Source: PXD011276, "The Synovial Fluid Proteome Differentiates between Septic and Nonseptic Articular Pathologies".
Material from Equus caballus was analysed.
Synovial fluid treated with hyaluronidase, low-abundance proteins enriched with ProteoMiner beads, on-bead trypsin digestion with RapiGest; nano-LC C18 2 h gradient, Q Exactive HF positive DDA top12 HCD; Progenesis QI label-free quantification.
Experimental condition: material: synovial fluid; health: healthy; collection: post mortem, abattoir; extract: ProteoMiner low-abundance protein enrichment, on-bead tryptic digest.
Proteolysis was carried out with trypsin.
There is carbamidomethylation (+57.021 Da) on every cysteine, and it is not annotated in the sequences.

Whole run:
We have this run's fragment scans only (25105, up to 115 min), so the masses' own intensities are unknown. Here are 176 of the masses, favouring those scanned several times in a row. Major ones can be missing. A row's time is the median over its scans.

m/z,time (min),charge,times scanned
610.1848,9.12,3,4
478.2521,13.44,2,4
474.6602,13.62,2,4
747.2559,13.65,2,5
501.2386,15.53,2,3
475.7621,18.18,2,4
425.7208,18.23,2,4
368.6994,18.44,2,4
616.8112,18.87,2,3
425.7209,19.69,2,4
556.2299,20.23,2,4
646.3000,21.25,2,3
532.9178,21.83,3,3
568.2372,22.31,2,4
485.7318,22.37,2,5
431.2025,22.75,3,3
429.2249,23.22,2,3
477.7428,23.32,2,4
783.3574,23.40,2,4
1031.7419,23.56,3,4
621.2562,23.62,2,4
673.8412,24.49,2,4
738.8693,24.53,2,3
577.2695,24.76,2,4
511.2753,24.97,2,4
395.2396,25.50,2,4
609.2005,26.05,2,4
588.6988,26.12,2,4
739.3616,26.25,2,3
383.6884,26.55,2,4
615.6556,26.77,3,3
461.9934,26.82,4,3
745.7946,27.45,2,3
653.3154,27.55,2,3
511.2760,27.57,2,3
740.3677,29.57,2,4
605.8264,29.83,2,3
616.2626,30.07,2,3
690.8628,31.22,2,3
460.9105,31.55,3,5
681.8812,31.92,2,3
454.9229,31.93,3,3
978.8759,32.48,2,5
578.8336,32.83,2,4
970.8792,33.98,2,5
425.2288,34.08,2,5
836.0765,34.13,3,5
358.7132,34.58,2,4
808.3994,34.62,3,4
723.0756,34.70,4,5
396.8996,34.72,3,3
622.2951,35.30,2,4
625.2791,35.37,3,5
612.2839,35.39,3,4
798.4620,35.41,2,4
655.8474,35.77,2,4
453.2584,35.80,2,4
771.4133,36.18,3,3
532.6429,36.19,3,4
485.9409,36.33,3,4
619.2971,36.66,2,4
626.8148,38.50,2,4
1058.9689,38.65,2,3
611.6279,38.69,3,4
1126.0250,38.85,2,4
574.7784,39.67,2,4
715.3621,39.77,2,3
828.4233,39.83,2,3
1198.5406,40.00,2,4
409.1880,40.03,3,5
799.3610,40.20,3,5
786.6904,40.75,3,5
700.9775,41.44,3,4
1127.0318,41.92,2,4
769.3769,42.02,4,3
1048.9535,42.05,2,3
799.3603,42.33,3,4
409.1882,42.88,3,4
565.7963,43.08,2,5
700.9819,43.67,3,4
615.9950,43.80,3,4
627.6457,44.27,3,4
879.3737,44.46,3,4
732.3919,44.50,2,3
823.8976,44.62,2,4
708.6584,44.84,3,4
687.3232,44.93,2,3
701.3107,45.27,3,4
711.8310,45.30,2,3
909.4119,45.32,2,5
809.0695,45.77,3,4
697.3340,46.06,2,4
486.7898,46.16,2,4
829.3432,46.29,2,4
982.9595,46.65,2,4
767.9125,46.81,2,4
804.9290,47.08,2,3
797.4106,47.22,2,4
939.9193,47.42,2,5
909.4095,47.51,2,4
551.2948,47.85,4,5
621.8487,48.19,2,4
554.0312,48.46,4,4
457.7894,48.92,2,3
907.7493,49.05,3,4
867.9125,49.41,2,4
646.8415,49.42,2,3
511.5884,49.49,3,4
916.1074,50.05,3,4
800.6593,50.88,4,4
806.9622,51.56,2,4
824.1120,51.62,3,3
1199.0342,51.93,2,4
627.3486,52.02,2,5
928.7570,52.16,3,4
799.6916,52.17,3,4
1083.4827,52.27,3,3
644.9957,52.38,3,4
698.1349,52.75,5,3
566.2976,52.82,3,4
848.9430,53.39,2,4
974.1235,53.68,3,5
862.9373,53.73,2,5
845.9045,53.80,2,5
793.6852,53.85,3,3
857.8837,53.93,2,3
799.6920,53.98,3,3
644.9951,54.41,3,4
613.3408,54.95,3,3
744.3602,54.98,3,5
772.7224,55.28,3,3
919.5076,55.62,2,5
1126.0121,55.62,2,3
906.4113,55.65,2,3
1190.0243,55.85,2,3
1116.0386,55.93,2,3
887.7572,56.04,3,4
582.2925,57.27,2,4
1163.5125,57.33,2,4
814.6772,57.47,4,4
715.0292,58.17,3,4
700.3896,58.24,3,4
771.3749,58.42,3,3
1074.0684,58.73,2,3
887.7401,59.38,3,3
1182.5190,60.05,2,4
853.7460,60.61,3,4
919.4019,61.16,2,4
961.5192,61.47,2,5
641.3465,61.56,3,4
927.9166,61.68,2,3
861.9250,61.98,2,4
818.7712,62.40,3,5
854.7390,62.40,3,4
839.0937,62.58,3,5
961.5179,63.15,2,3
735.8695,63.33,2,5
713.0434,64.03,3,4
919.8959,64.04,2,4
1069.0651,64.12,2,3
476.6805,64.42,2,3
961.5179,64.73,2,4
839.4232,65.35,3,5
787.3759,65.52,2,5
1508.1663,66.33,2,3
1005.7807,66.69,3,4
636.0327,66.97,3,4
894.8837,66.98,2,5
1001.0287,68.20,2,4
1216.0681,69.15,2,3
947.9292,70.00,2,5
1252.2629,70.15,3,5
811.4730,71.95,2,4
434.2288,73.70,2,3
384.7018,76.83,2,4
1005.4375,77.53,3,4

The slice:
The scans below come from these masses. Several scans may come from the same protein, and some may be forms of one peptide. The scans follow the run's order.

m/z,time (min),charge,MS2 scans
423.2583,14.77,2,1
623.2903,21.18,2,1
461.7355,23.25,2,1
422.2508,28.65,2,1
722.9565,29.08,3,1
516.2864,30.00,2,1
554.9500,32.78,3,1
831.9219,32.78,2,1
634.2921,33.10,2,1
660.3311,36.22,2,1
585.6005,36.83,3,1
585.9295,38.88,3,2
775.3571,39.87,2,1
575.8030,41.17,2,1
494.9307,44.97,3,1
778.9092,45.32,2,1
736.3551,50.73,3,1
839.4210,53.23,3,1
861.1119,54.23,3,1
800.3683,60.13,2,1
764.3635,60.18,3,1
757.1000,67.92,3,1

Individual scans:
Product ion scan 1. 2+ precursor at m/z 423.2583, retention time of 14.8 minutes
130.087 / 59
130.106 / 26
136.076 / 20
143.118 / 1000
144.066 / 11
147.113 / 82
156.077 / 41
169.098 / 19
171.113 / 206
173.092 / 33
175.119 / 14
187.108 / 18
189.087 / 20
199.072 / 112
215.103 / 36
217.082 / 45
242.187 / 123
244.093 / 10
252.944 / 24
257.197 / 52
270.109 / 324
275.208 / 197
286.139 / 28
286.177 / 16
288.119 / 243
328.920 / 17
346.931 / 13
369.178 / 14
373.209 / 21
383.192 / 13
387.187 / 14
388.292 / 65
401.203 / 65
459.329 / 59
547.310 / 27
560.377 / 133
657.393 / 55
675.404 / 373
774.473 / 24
Peptide call: AVDTALKK
Chance of being right: 0.99
Close rivals: nothing close
Peak labels: 130.09 is y1-NH3 | 143.12 is a2 | 147.11 is y1 | 171.11 is b2 | 173.09 is TA internal | 187.11 is VD-CO internal | 189.09 is DT-CO internal | 199.07 is DT-H2O internal | 215.10 is VD internal | 217.08 is DT internal | 242.19 is LK internal | 257.20 is y2-H2O | 270.11 is DTA-H2O internal | 275.21 is y2 | 286.14 is b3 | 286.18 is TAL internal | 288.12 is DTA internal | 369.18 is b4-H2O | 387.19 is b4 | 388.29 is y3 | 401.20 is DTAL internal | 459.33 is y4 | 560.38 is y5 | 657.39 is y6-H2O | 675.40 is y6 | 774.47 is y7

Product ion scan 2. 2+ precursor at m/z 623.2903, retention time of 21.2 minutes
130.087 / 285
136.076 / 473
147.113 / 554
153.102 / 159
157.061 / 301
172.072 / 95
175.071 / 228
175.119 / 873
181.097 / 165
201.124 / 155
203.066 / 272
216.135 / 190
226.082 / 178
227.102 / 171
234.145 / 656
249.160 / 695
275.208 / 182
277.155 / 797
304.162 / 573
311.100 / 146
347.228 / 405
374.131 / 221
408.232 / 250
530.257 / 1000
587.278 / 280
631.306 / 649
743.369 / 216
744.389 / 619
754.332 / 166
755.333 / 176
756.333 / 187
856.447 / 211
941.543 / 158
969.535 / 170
Peptide call: SDGNQLTPEER
Chance of being right: 0.99
Close rivals: nothing close
Peak labels: 175.07 is a2 | 175.12 is y1 | 203.07 is b2 | 304.16 is y2 | 374.13 is b4 | 530.26 is y4 | 631.31 is y5 | 744.39 is y6

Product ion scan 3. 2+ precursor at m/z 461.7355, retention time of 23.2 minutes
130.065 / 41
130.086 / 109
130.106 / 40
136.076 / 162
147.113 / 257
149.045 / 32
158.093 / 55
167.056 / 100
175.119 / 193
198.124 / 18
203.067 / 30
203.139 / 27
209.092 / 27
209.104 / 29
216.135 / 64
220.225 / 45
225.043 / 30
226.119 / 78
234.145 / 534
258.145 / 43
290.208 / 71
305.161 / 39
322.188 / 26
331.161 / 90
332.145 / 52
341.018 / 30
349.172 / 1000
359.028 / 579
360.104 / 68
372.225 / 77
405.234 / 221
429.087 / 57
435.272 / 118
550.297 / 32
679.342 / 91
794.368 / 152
Peptide call: KDEDLFR
Chance of being right: 0.98
Close rivals: nothing close
Peak labels: 158.09 is y1-NH3 | 175.12 is y1 | 216.14 is a2 | 226.12 is b2-H2O | 305.16 is y2-NH3 | 322.19 is y2 | 435.27 is y3 | 550.30 is y4 | 679.34 is y5 | 794.37 is y6

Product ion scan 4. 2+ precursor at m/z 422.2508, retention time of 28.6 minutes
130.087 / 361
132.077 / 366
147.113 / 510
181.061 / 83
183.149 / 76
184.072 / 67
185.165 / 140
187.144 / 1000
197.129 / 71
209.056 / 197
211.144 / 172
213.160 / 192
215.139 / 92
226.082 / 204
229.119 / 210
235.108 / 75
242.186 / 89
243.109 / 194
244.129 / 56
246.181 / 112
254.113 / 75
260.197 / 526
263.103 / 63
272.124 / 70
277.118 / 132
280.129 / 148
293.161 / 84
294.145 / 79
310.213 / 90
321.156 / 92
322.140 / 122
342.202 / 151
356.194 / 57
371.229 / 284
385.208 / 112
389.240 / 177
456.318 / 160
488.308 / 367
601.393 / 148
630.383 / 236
Peptide call: NQLVELK
Chance of being right: 0.90
Close rivals: nothing close
Peak labels: 130.09 is y1-NH3 | 147.11 is y1 | 226.08 is b2-NH3 | 242.19 is y2-H2O | 243.11 is b2 | 260.20 is y2 | 342.20 is LVE internal | 356.19 is b3 | 371.23 is y3-H2O | 389.24 is y3 | 488.31 is y4 | 601.39 is y5

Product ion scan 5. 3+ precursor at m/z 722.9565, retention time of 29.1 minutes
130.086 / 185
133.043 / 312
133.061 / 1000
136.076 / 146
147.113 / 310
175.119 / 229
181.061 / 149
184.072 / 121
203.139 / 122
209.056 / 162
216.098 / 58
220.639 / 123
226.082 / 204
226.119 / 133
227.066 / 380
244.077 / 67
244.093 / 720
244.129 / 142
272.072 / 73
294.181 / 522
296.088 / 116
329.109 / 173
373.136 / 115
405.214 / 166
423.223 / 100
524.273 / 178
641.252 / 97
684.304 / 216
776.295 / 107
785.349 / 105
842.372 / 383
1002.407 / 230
Peptide call: DQECDKFNQCGTCTEFK
Chance of being right: 0.99
Close rivals: nothing close
Peak labels: 130.09 is y1-NH3 | 133.04 is immonium C(cam) | 147.11 is y1 | 216.10 is a2 | 226.08 is b2-H2O | 227.07 is b2-NH3 | 244.09 is b2 | 244.13 is DK internal | 294.18 is y2 | 373.14 is b3 | 405.21 is y3-H2O | 423.22 is y3 | 524.27 is y4 | 684.30 is y5 | 776.30 is b6 | 785.35 is y6 | 842.37 is y7 | 1002.41 is y8

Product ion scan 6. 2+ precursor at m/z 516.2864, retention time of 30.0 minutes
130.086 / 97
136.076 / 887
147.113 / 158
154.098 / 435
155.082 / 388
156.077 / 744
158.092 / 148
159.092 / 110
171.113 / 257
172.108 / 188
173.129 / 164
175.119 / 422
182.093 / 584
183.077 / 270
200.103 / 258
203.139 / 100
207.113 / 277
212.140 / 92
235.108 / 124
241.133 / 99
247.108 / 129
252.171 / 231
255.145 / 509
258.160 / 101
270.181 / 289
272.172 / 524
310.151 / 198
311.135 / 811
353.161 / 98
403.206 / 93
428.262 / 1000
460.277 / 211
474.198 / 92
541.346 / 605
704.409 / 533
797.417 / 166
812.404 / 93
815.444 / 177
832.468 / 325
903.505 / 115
Peptide call: QAQYLGVPR
Chance of being right: 0.99
Close rivals: nothing close
Peak labels: 136.08 is immonium Y | 158.09 is y1-NH3 | 171.11 is LG internal | 172.11 is a2 | 175.12 is y1 | 182.09 is b2-H2O | 183.08 is b2-NH3 | 200.10 is b2 | 255.15 is y2-NH3 | 270.18 is LGV internal | 272.17 is y2 | 310.15 is b3-H2O | 311.14 is b3-NH3 | 428.26 is y4 | 474.20 is b4-NH3 | 541.35 is y5 | 704.41 is y6 | 815.44 is y7-NH3 | 832.47 is y7 | 903.51 is y8

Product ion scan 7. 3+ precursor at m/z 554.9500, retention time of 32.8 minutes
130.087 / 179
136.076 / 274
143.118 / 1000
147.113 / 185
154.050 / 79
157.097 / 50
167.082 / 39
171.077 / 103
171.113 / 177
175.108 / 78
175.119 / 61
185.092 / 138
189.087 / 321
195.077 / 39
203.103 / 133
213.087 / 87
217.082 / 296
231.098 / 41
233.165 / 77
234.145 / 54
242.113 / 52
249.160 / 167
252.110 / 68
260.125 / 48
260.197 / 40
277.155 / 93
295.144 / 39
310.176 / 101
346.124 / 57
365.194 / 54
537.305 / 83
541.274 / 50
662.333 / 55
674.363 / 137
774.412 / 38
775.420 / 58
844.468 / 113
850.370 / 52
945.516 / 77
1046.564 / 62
Peptide call: GISEETTTGIHNLYK
Chance of being right: 0.99
Close rivals: nothing close
Peak labels: 130.09 is y1-NH3 | 136.08 is immonium Y | 143.12 is a2 | 147.11 is y1 | 171.11 is b2 | 175.11 is TT-CO internal | 185.09 is TT-H2O internal | 189.09 is SE-CO internal | 203.10 is TT internal | 213.09 is ET-H2O internal | 217.08 is SE internal | 231.10 is ET internal | 242.11 is TTG-H2O internal | 249.16 is LY-CO internal | 252.11 is HN internal | 260.13 is TTG internal | 277.16 is LY internal | 310.18 is y2 | 346.12 is SEE internal | 365.19 is IHN internal | 537.31 is y4 | 674.36 is y5 | 844.47 is y7 | 945.52 is y8 | 1046.56 is y9

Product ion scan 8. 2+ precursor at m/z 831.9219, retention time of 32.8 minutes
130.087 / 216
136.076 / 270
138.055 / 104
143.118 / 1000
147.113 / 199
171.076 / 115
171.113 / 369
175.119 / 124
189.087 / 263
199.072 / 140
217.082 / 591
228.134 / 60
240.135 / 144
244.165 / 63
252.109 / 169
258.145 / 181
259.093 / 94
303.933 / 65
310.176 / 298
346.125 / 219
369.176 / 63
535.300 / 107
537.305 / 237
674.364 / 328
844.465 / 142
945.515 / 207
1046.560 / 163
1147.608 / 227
Same neutral mass as scan 7, at another charge and at about the same time. Recurring here: that scan's b2, y1, y2, y4, y5, y7, y8 and y9.
Peptide call: GISEETTTGIHNLYK
Chance of being right: 0.99
Close rivals: nothing close
Peak labels: 130.09 is y1-NH3 | 136.08 is immonium Y | 143.12 is a2 | 147.11 is y1 | 171.11 is b2 | 189.09 is SE-CO internal | 199.07 is SE-H2O internal | 217.08 is SE internal | 228.13 is NL internal | 240.14 is b3-H2O | 252.11 is HN internal | 258.15 is b3 | 259.09 is EE internal | 310.18 is y2 | 346.13 is SEE internal | 369.18 is b4-H2O | 537.31 is y4 | 674.36 is y5 | 844.47 is y7 | 945.52 is y8 | 1046.56 is y9 | 1147.61 is y10

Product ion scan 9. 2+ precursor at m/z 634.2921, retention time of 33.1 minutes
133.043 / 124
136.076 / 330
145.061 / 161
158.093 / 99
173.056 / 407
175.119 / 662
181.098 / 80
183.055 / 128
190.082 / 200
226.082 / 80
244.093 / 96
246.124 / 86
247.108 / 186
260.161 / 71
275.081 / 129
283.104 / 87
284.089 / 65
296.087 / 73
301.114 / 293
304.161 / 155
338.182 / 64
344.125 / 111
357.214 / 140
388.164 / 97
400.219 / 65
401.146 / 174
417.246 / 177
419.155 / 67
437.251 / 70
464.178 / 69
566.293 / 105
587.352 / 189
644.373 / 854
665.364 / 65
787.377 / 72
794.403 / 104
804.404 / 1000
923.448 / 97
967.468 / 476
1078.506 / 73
Peptide call: GDQYCGGLLER
Chance of being right: 0.99
Close rivals: nothing close
Peak labels: 133.04 is immonium C(cam) | 136.08 is immonium Y | 145.06 is a2 | 158.09 is y1-NH3 | 173.06 is b2 | 175.12 is y1 | 244.09 is DQ internal | 275.08 is CGG internal | 283.10 is b3-H2O | 284.09 is b3-NH3 | 301.11 is b3 | 304.16 is y2 | 388.16 is CGGL internal | 400.22 is y3-NH3 | 417.25 is y3 | 464.18 is b4 | 587.35 is y5 | 644.37 is y6 | 787.38 is y7-NH3 | 804.40 is y7 | 967.47 is y8 | 1078.51 is y9-NH3

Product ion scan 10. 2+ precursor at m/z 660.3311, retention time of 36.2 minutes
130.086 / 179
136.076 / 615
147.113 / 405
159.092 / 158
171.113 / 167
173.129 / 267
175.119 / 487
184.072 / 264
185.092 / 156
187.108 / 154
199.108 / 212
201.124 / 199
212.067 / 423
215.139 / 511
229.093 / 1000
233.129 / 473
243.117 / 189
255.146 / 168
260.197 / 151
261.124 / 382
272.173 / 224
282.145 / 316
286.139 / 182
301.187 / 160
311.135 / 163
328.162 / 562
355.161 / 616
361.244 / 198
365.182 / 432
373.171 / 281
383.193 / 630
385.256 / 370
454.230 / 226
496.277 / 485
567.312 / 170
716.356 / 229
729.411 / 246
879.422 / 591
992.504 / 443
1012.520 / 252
Peptide call: NNVIYSEDLPR
Chance of being right: 0.99
Close rivals: nothing close
Peak labels: 136.08 is immonium Y | 175.12 is y1 | 212.07 is b2-NH3 | 229.09 is b2 | 255.15 is y2-NH3 | 272.17 is y2 | 311.14 is b3-NH3 | 328.16 is b3 | 385.26 is y3 | 716.36 is y6 | 879.42 is y7 | 992.50 is y8

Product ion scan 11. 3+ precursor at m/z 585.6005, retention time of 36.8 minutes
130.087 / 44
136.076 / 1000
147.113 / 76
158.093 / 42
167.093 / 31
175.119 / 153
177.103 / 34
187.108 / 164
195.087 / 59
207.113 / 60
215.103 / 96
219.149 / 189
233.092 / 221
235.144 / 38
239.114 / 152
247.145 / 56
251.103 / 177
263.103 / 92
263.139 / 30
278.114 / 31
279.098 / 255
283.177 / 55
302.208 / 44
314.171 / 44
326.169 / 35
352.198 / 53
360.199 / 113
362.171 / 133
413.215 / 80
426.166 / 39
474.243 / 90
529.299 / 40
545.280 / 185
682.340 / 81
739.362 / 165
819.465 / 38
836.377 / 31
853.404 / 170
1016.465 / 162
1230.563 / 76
Peptide call: YDFVDVYNGHANGQR
Chance of being right: 0.99
Close rivals: nothing close
Peak labels: 136.08 is immonium Y | 158.09 is y1-NH3 | 167.09 is GH-CO internal | 175.12 is y1 | 187.11 is VD-CO internal | 195.09 is GH internal | 215.10 is VD internal | 219.15 is FV-CO internal | 235.14 is VY-CO internal | 247.15 is FV internal | 251.10 is a2 | 263.10 is DF internal | 263.14 is VY internal | 278.11 is YN internal | 279.10 is b2 | 314.17 is VDV internal | 360.20 is y3 | 362.17 is DFV internal | 426.17 is b3 | 474.24 is y4 | 545.28 is y5 | 682.34 is y6 | 739.36 is y7 | 836.38 is y8-NH3 | 853.40 is y8 | 1016.47 is y9 | 1230.56 is y11

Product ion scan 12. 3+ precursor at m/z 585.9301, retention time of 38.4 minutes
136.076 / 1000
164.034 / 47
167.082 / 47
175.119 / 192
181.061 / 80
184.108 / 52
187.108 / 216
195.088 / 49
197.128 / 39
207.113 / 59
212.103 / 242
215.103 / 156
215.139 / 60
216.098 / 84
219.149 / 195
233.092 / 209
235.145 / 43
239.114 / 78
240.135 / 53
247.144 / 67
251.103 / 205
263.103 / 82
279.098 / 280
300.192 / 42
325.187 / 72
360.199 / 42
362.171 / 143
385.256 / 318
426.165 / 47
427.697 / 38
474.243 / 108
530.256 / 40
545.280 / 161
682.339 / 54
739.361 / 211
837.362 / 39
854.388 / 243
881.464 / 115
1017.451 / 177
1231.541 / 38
Against scan 11, this peptide measures about 0.99 Da heavier. The peaks in common include scan 11's b2, b3, y1, y3, y4, y5, y6 and y7. Moved by the same mass: scan 11's y8 to 854.39, y9 to 1017.45, y11 to 1231.54.
Peptide call: YDFVDVYN[Deamidated]GHANGQR
Chance of being right: 0.99
Close rivals: nothing close
Peak labels: 136.08 is immonium Y | 175.12 is y1 | 187.11 is VD-CO internal | 195.09 is GH internal | 215.10 is VD internal | 219.15 is FV-CO internal | 247.14 is FV internal | 251.10 is a2 | 263.10 is DF internal | 279.10 is b2 | 360.20 is y3 | 362.17 is DFV internal | 426.17 is b3 | 427.70 is y8++ | 474.24 is y4 | 545.28 is y5 | 682.34 is y6 | 739.36 is y7 | 837.36 is y8-NH3 | 854.39 is y8 | 1017.45 is y9 | 1231.54 is y11

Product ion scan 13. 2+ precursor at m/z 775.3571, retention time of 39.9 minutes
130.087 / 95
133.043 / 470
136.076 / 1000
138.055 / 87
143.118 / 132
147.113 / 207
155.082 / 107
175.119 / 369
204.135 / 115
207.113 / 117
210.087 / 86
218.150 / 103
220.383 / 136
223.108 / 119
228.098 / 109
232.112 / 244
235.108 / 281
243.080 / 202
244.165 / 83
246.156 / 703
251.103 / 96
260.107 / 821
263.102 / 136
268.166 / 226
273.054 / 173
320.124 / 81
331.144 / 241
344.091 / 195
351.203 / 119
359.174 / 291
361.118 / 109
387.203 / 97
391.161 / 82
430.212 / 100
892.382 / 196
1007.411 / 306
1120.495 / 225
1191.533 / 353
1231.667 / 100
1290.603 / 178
Peptide call: VCVAIDECELDAR
Chance of being right: 0.99
Close rivals: nothing close
Peak labels: 133.04 is immonium C(cam) | 175.12 is y1 | 232.11 is a2 | 246.16 is y2 | 260.11 is b2 | 331.14 is CVA internal | 359.17 is b3 | 430.21 is b4 | 892.38 is y7 | 1007.41 is y8 | 1120.50 is y9 | 1191.53 is y10 | 1290.60 is y11

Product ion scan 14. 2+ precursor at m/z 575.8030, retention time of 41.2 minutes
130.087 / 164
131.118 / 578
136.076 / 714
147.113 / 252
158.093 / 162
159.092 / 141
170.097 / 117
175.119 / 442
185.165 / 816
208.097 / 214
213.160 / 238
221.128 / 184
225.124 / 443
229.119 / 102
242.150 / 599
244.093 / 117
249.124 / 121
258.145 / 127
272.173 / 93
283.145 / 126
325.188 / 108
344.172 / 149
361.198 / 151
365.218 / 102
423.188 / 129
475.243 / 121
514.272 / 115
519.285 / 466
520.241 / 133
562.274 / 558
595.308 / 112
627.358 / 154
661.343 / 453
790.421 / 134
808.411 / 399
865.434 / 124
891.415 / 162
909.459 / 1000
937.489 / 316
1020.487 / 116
Peptide call: LQTFVSNWR
Chance of being right: 0.99
Close rivals: nothing close
Peak labels: 158.09 is y1-NH3 | 159.09 is immonium W | 175.12 is y1 | 221.13 is TF-CO internal | 225.12 is b2-NH3 | 242.15 is b2 | 249.12 is TF internal | 325.19 is b3-H2O | 344.17 is y2-NH3 | 361.20 is y2 | 475.24 is y3 | 562.27 is y4 | 661.34 is y5 | 808.41 is y6 | 909.46 is y7 | 1020.49 is y8-NH3

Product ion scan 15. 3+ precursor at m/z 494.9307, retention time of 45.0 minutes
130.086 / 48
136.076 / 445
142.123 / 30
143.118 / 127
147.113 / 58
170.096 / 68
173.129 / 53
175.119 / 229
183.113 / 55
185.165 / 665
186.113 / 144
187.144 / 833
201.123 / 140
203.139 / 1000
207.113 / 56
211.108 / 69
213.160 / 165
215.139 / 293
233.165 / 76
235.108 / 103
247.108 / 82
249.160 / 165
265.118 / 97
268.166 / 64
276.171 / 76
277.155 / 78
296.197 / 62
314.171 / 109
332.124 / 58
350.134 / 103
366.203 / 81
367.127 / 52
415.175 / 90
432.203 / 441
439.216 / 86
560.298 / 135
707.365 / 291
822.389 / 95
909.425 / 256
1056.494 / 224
Peptide call: IVTLFSDFKPCR
Chance of being right: 0.99
Close rivals: nothing close
Peak labels: 175.12 is y1 | 185.17 is a2 | 213.16 is b2 | 296.20 is b3-H2O | 332.12 is FSD-H2O internal | 350.13 is FSD internal | 415.18 is y3-NH3 | 432.20 is y3 | 560.30 is y4 | 707.37 is y5 | 822.39 is y6 | 909.43 is y7 | 1056.49 is y8

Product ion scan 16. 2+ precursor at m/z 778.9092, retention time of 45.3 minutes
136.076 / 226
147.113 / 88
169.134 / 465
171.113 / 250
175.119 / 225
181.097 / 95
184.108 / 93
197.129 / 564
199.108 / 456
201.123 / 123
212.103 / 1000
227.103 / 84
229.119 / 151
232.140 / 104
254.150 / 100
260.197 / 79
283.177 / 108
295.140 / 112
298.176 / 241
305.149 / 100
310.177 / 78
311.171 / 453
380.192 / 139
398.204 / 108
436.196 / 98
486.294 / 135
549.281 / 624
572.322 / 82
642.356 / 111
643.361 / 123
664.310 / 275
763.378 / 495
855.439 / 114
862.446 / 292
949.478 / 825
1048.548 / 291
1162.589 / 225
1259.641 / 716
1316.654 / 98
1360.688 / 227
Peptide call: VPTPNVSVVDLTCR
Chance of being right: 0.99
Close rivals: nothing close
Peak labels: 169.13 is a2 | 171.11 is PT-CO internal | 175.12 is y1 | 181.10 is PT-H2O internal | 184.11 is PN-CO internal | 197.13 is b2 | 199.11 is PT internal | 201.12 is DL-CO internal | 212.10 is PN internal | 229.12 is DL internal | 298.18 is b3 | 311.17 is PNV internal | 398.20 is PNVS internal | 436.20 is y3 | 549.28 is y4 | 664.31 is y5 | 763.38 is y6 | 862.45 is y7 | 949.48 is y8 | 1048.55 is y9 | 1162.59 is y10 | 1259.64 is y11 | 1360.69 is y12

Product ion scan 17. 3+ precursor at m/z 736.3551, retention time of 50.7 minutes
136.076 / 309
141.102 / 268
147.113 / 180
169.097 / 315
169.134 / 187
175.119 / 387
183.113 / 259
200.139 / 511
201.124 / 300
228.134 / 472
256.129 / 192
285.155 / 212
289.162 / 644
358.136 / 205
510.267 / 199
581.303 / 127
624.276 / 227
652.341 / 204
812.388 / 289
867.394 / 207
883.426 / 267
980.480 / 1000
Peptide call: GGGDAPGAAAAAAAAFPASAASFSSR
Chance of being right: 0.60
Close rivals: nothing close
Peak labels: 175.12 is y1 | 256.13 is PAS internal | 285.16 is AAAA internal | 358.14 is b5 | 812.39 is y8 | 867.39 is b12 | 883.43 is y9 | 980.48 is y10

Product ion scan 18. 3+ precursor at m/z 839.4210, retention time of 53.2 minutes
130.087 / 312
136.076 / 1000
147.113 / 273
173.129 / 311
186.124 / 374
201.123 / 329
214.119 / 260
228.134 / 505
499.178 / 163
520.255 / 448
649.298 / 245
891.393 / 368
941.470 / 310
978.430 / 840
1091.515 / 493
Peptide call: GTGDNAVLNVASLNVISNQECNVK
Chance of being right: 0.90
Close rivals: nothing close
Peak labels: 130.09 is y1-NH3 | 147.11 is y1 | 173.13 is SL-CO internal | 186.12 is NV-CO internal | 201.12 is SL internal | 214.12 is NV internal | 228.13 is LN internal | 499.18 is b6-NH3 | 520.26 is y4 | 649.30 is y5 | 891.39 is y7 | 941.47 is b10 | 978.43 is y8 | 1091.52 is y9

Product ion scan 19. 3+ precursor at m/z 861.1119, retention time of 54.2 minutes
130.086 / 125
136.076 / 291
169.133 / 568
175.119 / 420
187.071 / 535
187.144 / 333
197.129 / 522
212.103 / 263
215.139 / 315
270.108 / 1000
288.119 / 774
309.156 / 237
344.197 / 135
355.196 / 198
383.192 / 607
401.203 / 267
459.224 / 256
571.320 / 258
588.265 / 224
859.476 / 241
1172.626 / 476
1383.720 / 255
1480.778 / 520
Peptide call: GETILPVFDEPPNPTNVEESLKR
Chance of being right: 0.90
Close rivals: nothing close
Peak labels: 169.13 is PV-CO internal | 175.12 is y1 | 187.07 is b2 | 187.14 is TI-CO internal | 197.13 is PV internal | 212.10 is PN internal | 215.14 is TI internal | 270.11 is b3-H2O | 288.12 is b3 | 309.16 is PPN internal | 344.20 is PVF internal | 383.19 is b4-H2O | 401.20 is b4 | 459.22 is PVFD internal | 588.27 is PVFDE internal | 1172.63 is y10 | 1383.72 is y12 | 1480.78 is y13

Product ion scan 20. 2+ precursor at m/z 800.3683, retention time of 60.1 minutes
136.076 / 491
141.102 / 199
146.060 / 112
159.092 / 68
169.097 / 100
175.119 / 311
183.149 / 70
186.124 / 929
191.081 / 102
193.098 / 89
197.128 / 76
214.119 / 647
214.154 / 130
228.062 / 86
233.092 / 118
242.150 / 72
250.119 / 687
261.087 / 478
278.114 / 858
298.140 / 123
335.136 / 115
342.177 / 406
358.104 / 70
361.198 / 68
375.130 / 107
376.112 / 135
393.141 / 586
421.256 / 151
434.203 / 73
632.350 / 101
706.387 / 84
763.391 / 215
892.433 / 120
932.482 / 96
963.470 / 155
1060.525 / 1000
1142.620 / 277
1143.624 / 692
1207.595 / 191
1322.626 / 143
Peptide call: NYDFPAEMTGLWR
Chance of being right: 0.99
Close rivals: nothing close
Peak labels: 136.08 is immonium Y | 141.10 is PA-CO internal | 159.09 is immonium W | 169.10 is PA internal | 175.12 is y1 | 250.12 is a2 | 261.09 is b2-NH3 | 278.11 is b2 | 298.14 is PAE internal | 361.20 is y2 | 375.13 is b3-H2O | 376.11 is b3-NH3 | 393.14 is b3 | 632.35 is y5 | 763.39 is y6 | 892.43 is y7 | 963.47 is y8 | 1060.53 is y9 | 1207.60 is y10 | 1322.63 is y11

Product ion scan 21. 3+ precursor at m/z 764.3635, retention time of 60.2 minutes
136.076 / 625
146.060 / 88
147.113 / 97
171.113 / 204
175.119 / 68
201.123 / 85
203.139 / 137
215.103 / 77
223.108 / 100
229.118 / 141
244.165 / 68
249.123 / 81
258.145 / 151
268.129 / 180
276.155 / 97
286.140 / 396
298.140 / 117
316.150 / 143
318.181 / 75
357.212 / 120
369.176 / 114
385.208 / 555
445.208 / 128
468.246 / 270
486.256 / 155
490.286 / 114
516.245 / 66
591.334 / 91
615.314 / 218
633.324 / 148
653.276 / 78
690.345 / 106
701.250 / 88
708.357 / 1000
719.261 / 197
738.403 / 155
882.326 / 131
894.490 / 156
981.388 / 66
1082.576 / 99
Peptide call: W[Dioxidation]GDAGAEYVVESTGVFTTLEK
Chance of being right: 0.80
Close rivals: nothing close
Peak labels: 136.08 is immonium Y | 147.11 is y1 | 258.15 is y2-H2O | 276.16 is y2 | 298.14 is VES-H2O internal | 316.15 is VES internal | 490.29 is y4 | 591.33 is y5 | 701.25 is b7-H2O | 719.26 is b7 | 738.40 is y6 | 882.33 is b8 | 894.49 is y8 | 981.39 is b9 | 1082.58 is y10

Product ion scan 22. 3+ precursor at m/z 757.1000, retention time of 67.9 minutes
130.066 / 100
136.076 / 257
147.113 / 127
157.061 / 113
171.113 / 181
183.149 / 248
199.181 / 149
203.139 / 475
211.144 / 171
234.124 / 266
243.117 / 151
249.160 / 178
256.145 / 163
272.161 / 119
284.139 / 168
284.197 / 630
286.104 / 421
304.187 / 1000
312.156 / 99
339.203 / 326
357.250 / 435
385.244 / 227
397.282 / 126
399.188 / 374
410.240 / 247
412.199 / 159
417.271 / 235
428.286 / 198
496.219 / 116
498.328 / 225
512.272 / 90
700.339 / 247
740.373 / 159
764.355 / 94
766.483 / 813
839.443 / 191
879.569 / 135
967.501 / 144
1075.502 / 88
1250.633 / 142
Peptide call: IYSNQSALESLALIPLQAPLK
Chance of being right: 0.90
Close rivals: nothing close
Peak labels: 136.08 is immonium Y | 147.11 is y1 | 249.16 is a2 | 272.16 is SAL internal | 339.20 is PLQ internal | 357.25 is y3 | 385.24 is SLAL internal | 410.24 is PLQA internal | 428.29 is y4 | 764.36 is b7 | 766.48 is y7 | 879.57 is y8 | 1075.50 is b10-H2O

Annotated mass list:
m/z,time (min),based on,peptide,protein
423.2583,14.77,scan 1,AVDTALKK,KNG1
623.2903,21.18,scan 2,SDGNQLTPEER,CD109
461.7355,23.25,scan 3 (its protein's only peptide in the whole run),KDEDLFR,BANF1 (rests on one peptide)
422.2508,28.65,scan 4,NQLVELK,PCOLCE2
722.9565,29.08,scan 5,DQECDKFNQCGTCTEFK,CTSZ
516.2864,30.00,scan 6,QAQYLGVPR,adenosylhomocysteinase (A0A3Q2HUY8)
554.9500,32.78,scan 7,GISEETTTGIHNLYK,a variant or close relative of adenosylhomocysteinase (A0A3Q2HUY8)
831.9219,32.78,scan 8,GISEETTTGIHNLYK,a variant or close relative of adenosylhomocysteinase (A0A3Q2HUY8)
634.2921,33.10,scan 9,GDQYCGGLLER,PCOLCE2
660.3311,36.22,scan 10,NNVIYSEDLPR,PROS1
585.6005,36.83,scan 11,YDFVDVYNGHANGQR,PCOLCE2
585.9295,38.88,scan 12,YDFVDVYN[Deamidated]GHANGQR,PCOLCE2
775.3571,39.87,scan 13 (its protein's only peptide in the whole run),VCVAIDECELDAR,STAB1 (rests on one peptide)
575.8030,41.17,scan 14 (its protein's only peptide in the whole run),LQTFVSNWR,Pro-cathepsin H (A0A5F5PZT3) (rests on one peptide)
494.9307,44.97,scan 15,IVTLFSDFKPCR,CD109
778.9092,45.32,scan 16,VPTPNVSVVDLTCR,GAPDH
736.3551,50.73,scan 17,GGGDAPGAAAAAAAAFPASAASFSSR (uncertain),"GAS1, if the peptide is right"
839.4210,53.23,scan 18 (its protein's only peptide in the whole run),GTGDNAVLNVASLNVISNQECNVK,MST1 (rests on one peptide)
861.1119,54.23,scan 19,GETILPVFDEPPNPTNVEESLKR,TMOD3
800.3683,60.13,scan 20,NYDFPAEMTGLWR,CLIC5
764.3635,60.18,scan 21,W[Dioxidation]GDAGAEYVVESTGVFTTLEK (uncertain),"GAPDH, if the peptide is right"
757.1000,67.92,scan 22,IYSNQSALESLALIPLQAPLK,PLTP

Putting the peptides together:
- Scans 2 and 15: 2 peptides of CD109 antigen (CD109, A0A3Q2H3X2). These scans cover residues 225-236 and 450-460 of its 1520 residues.
- Scans 4, 9, 11 and 12: 3 peptides of Procollagen C-endopeptidase enhancer 2 (PCOLCE2, A0A5F5PKQ8). These scans cover residues 87-101, 149-159 and 189-195 of its 386 residues.
- Scans 6, 7 and 8: 2 peptides of adenosylhomocysteinase (LOC100069299, A0A3Q2HUY8) or of its close relatives.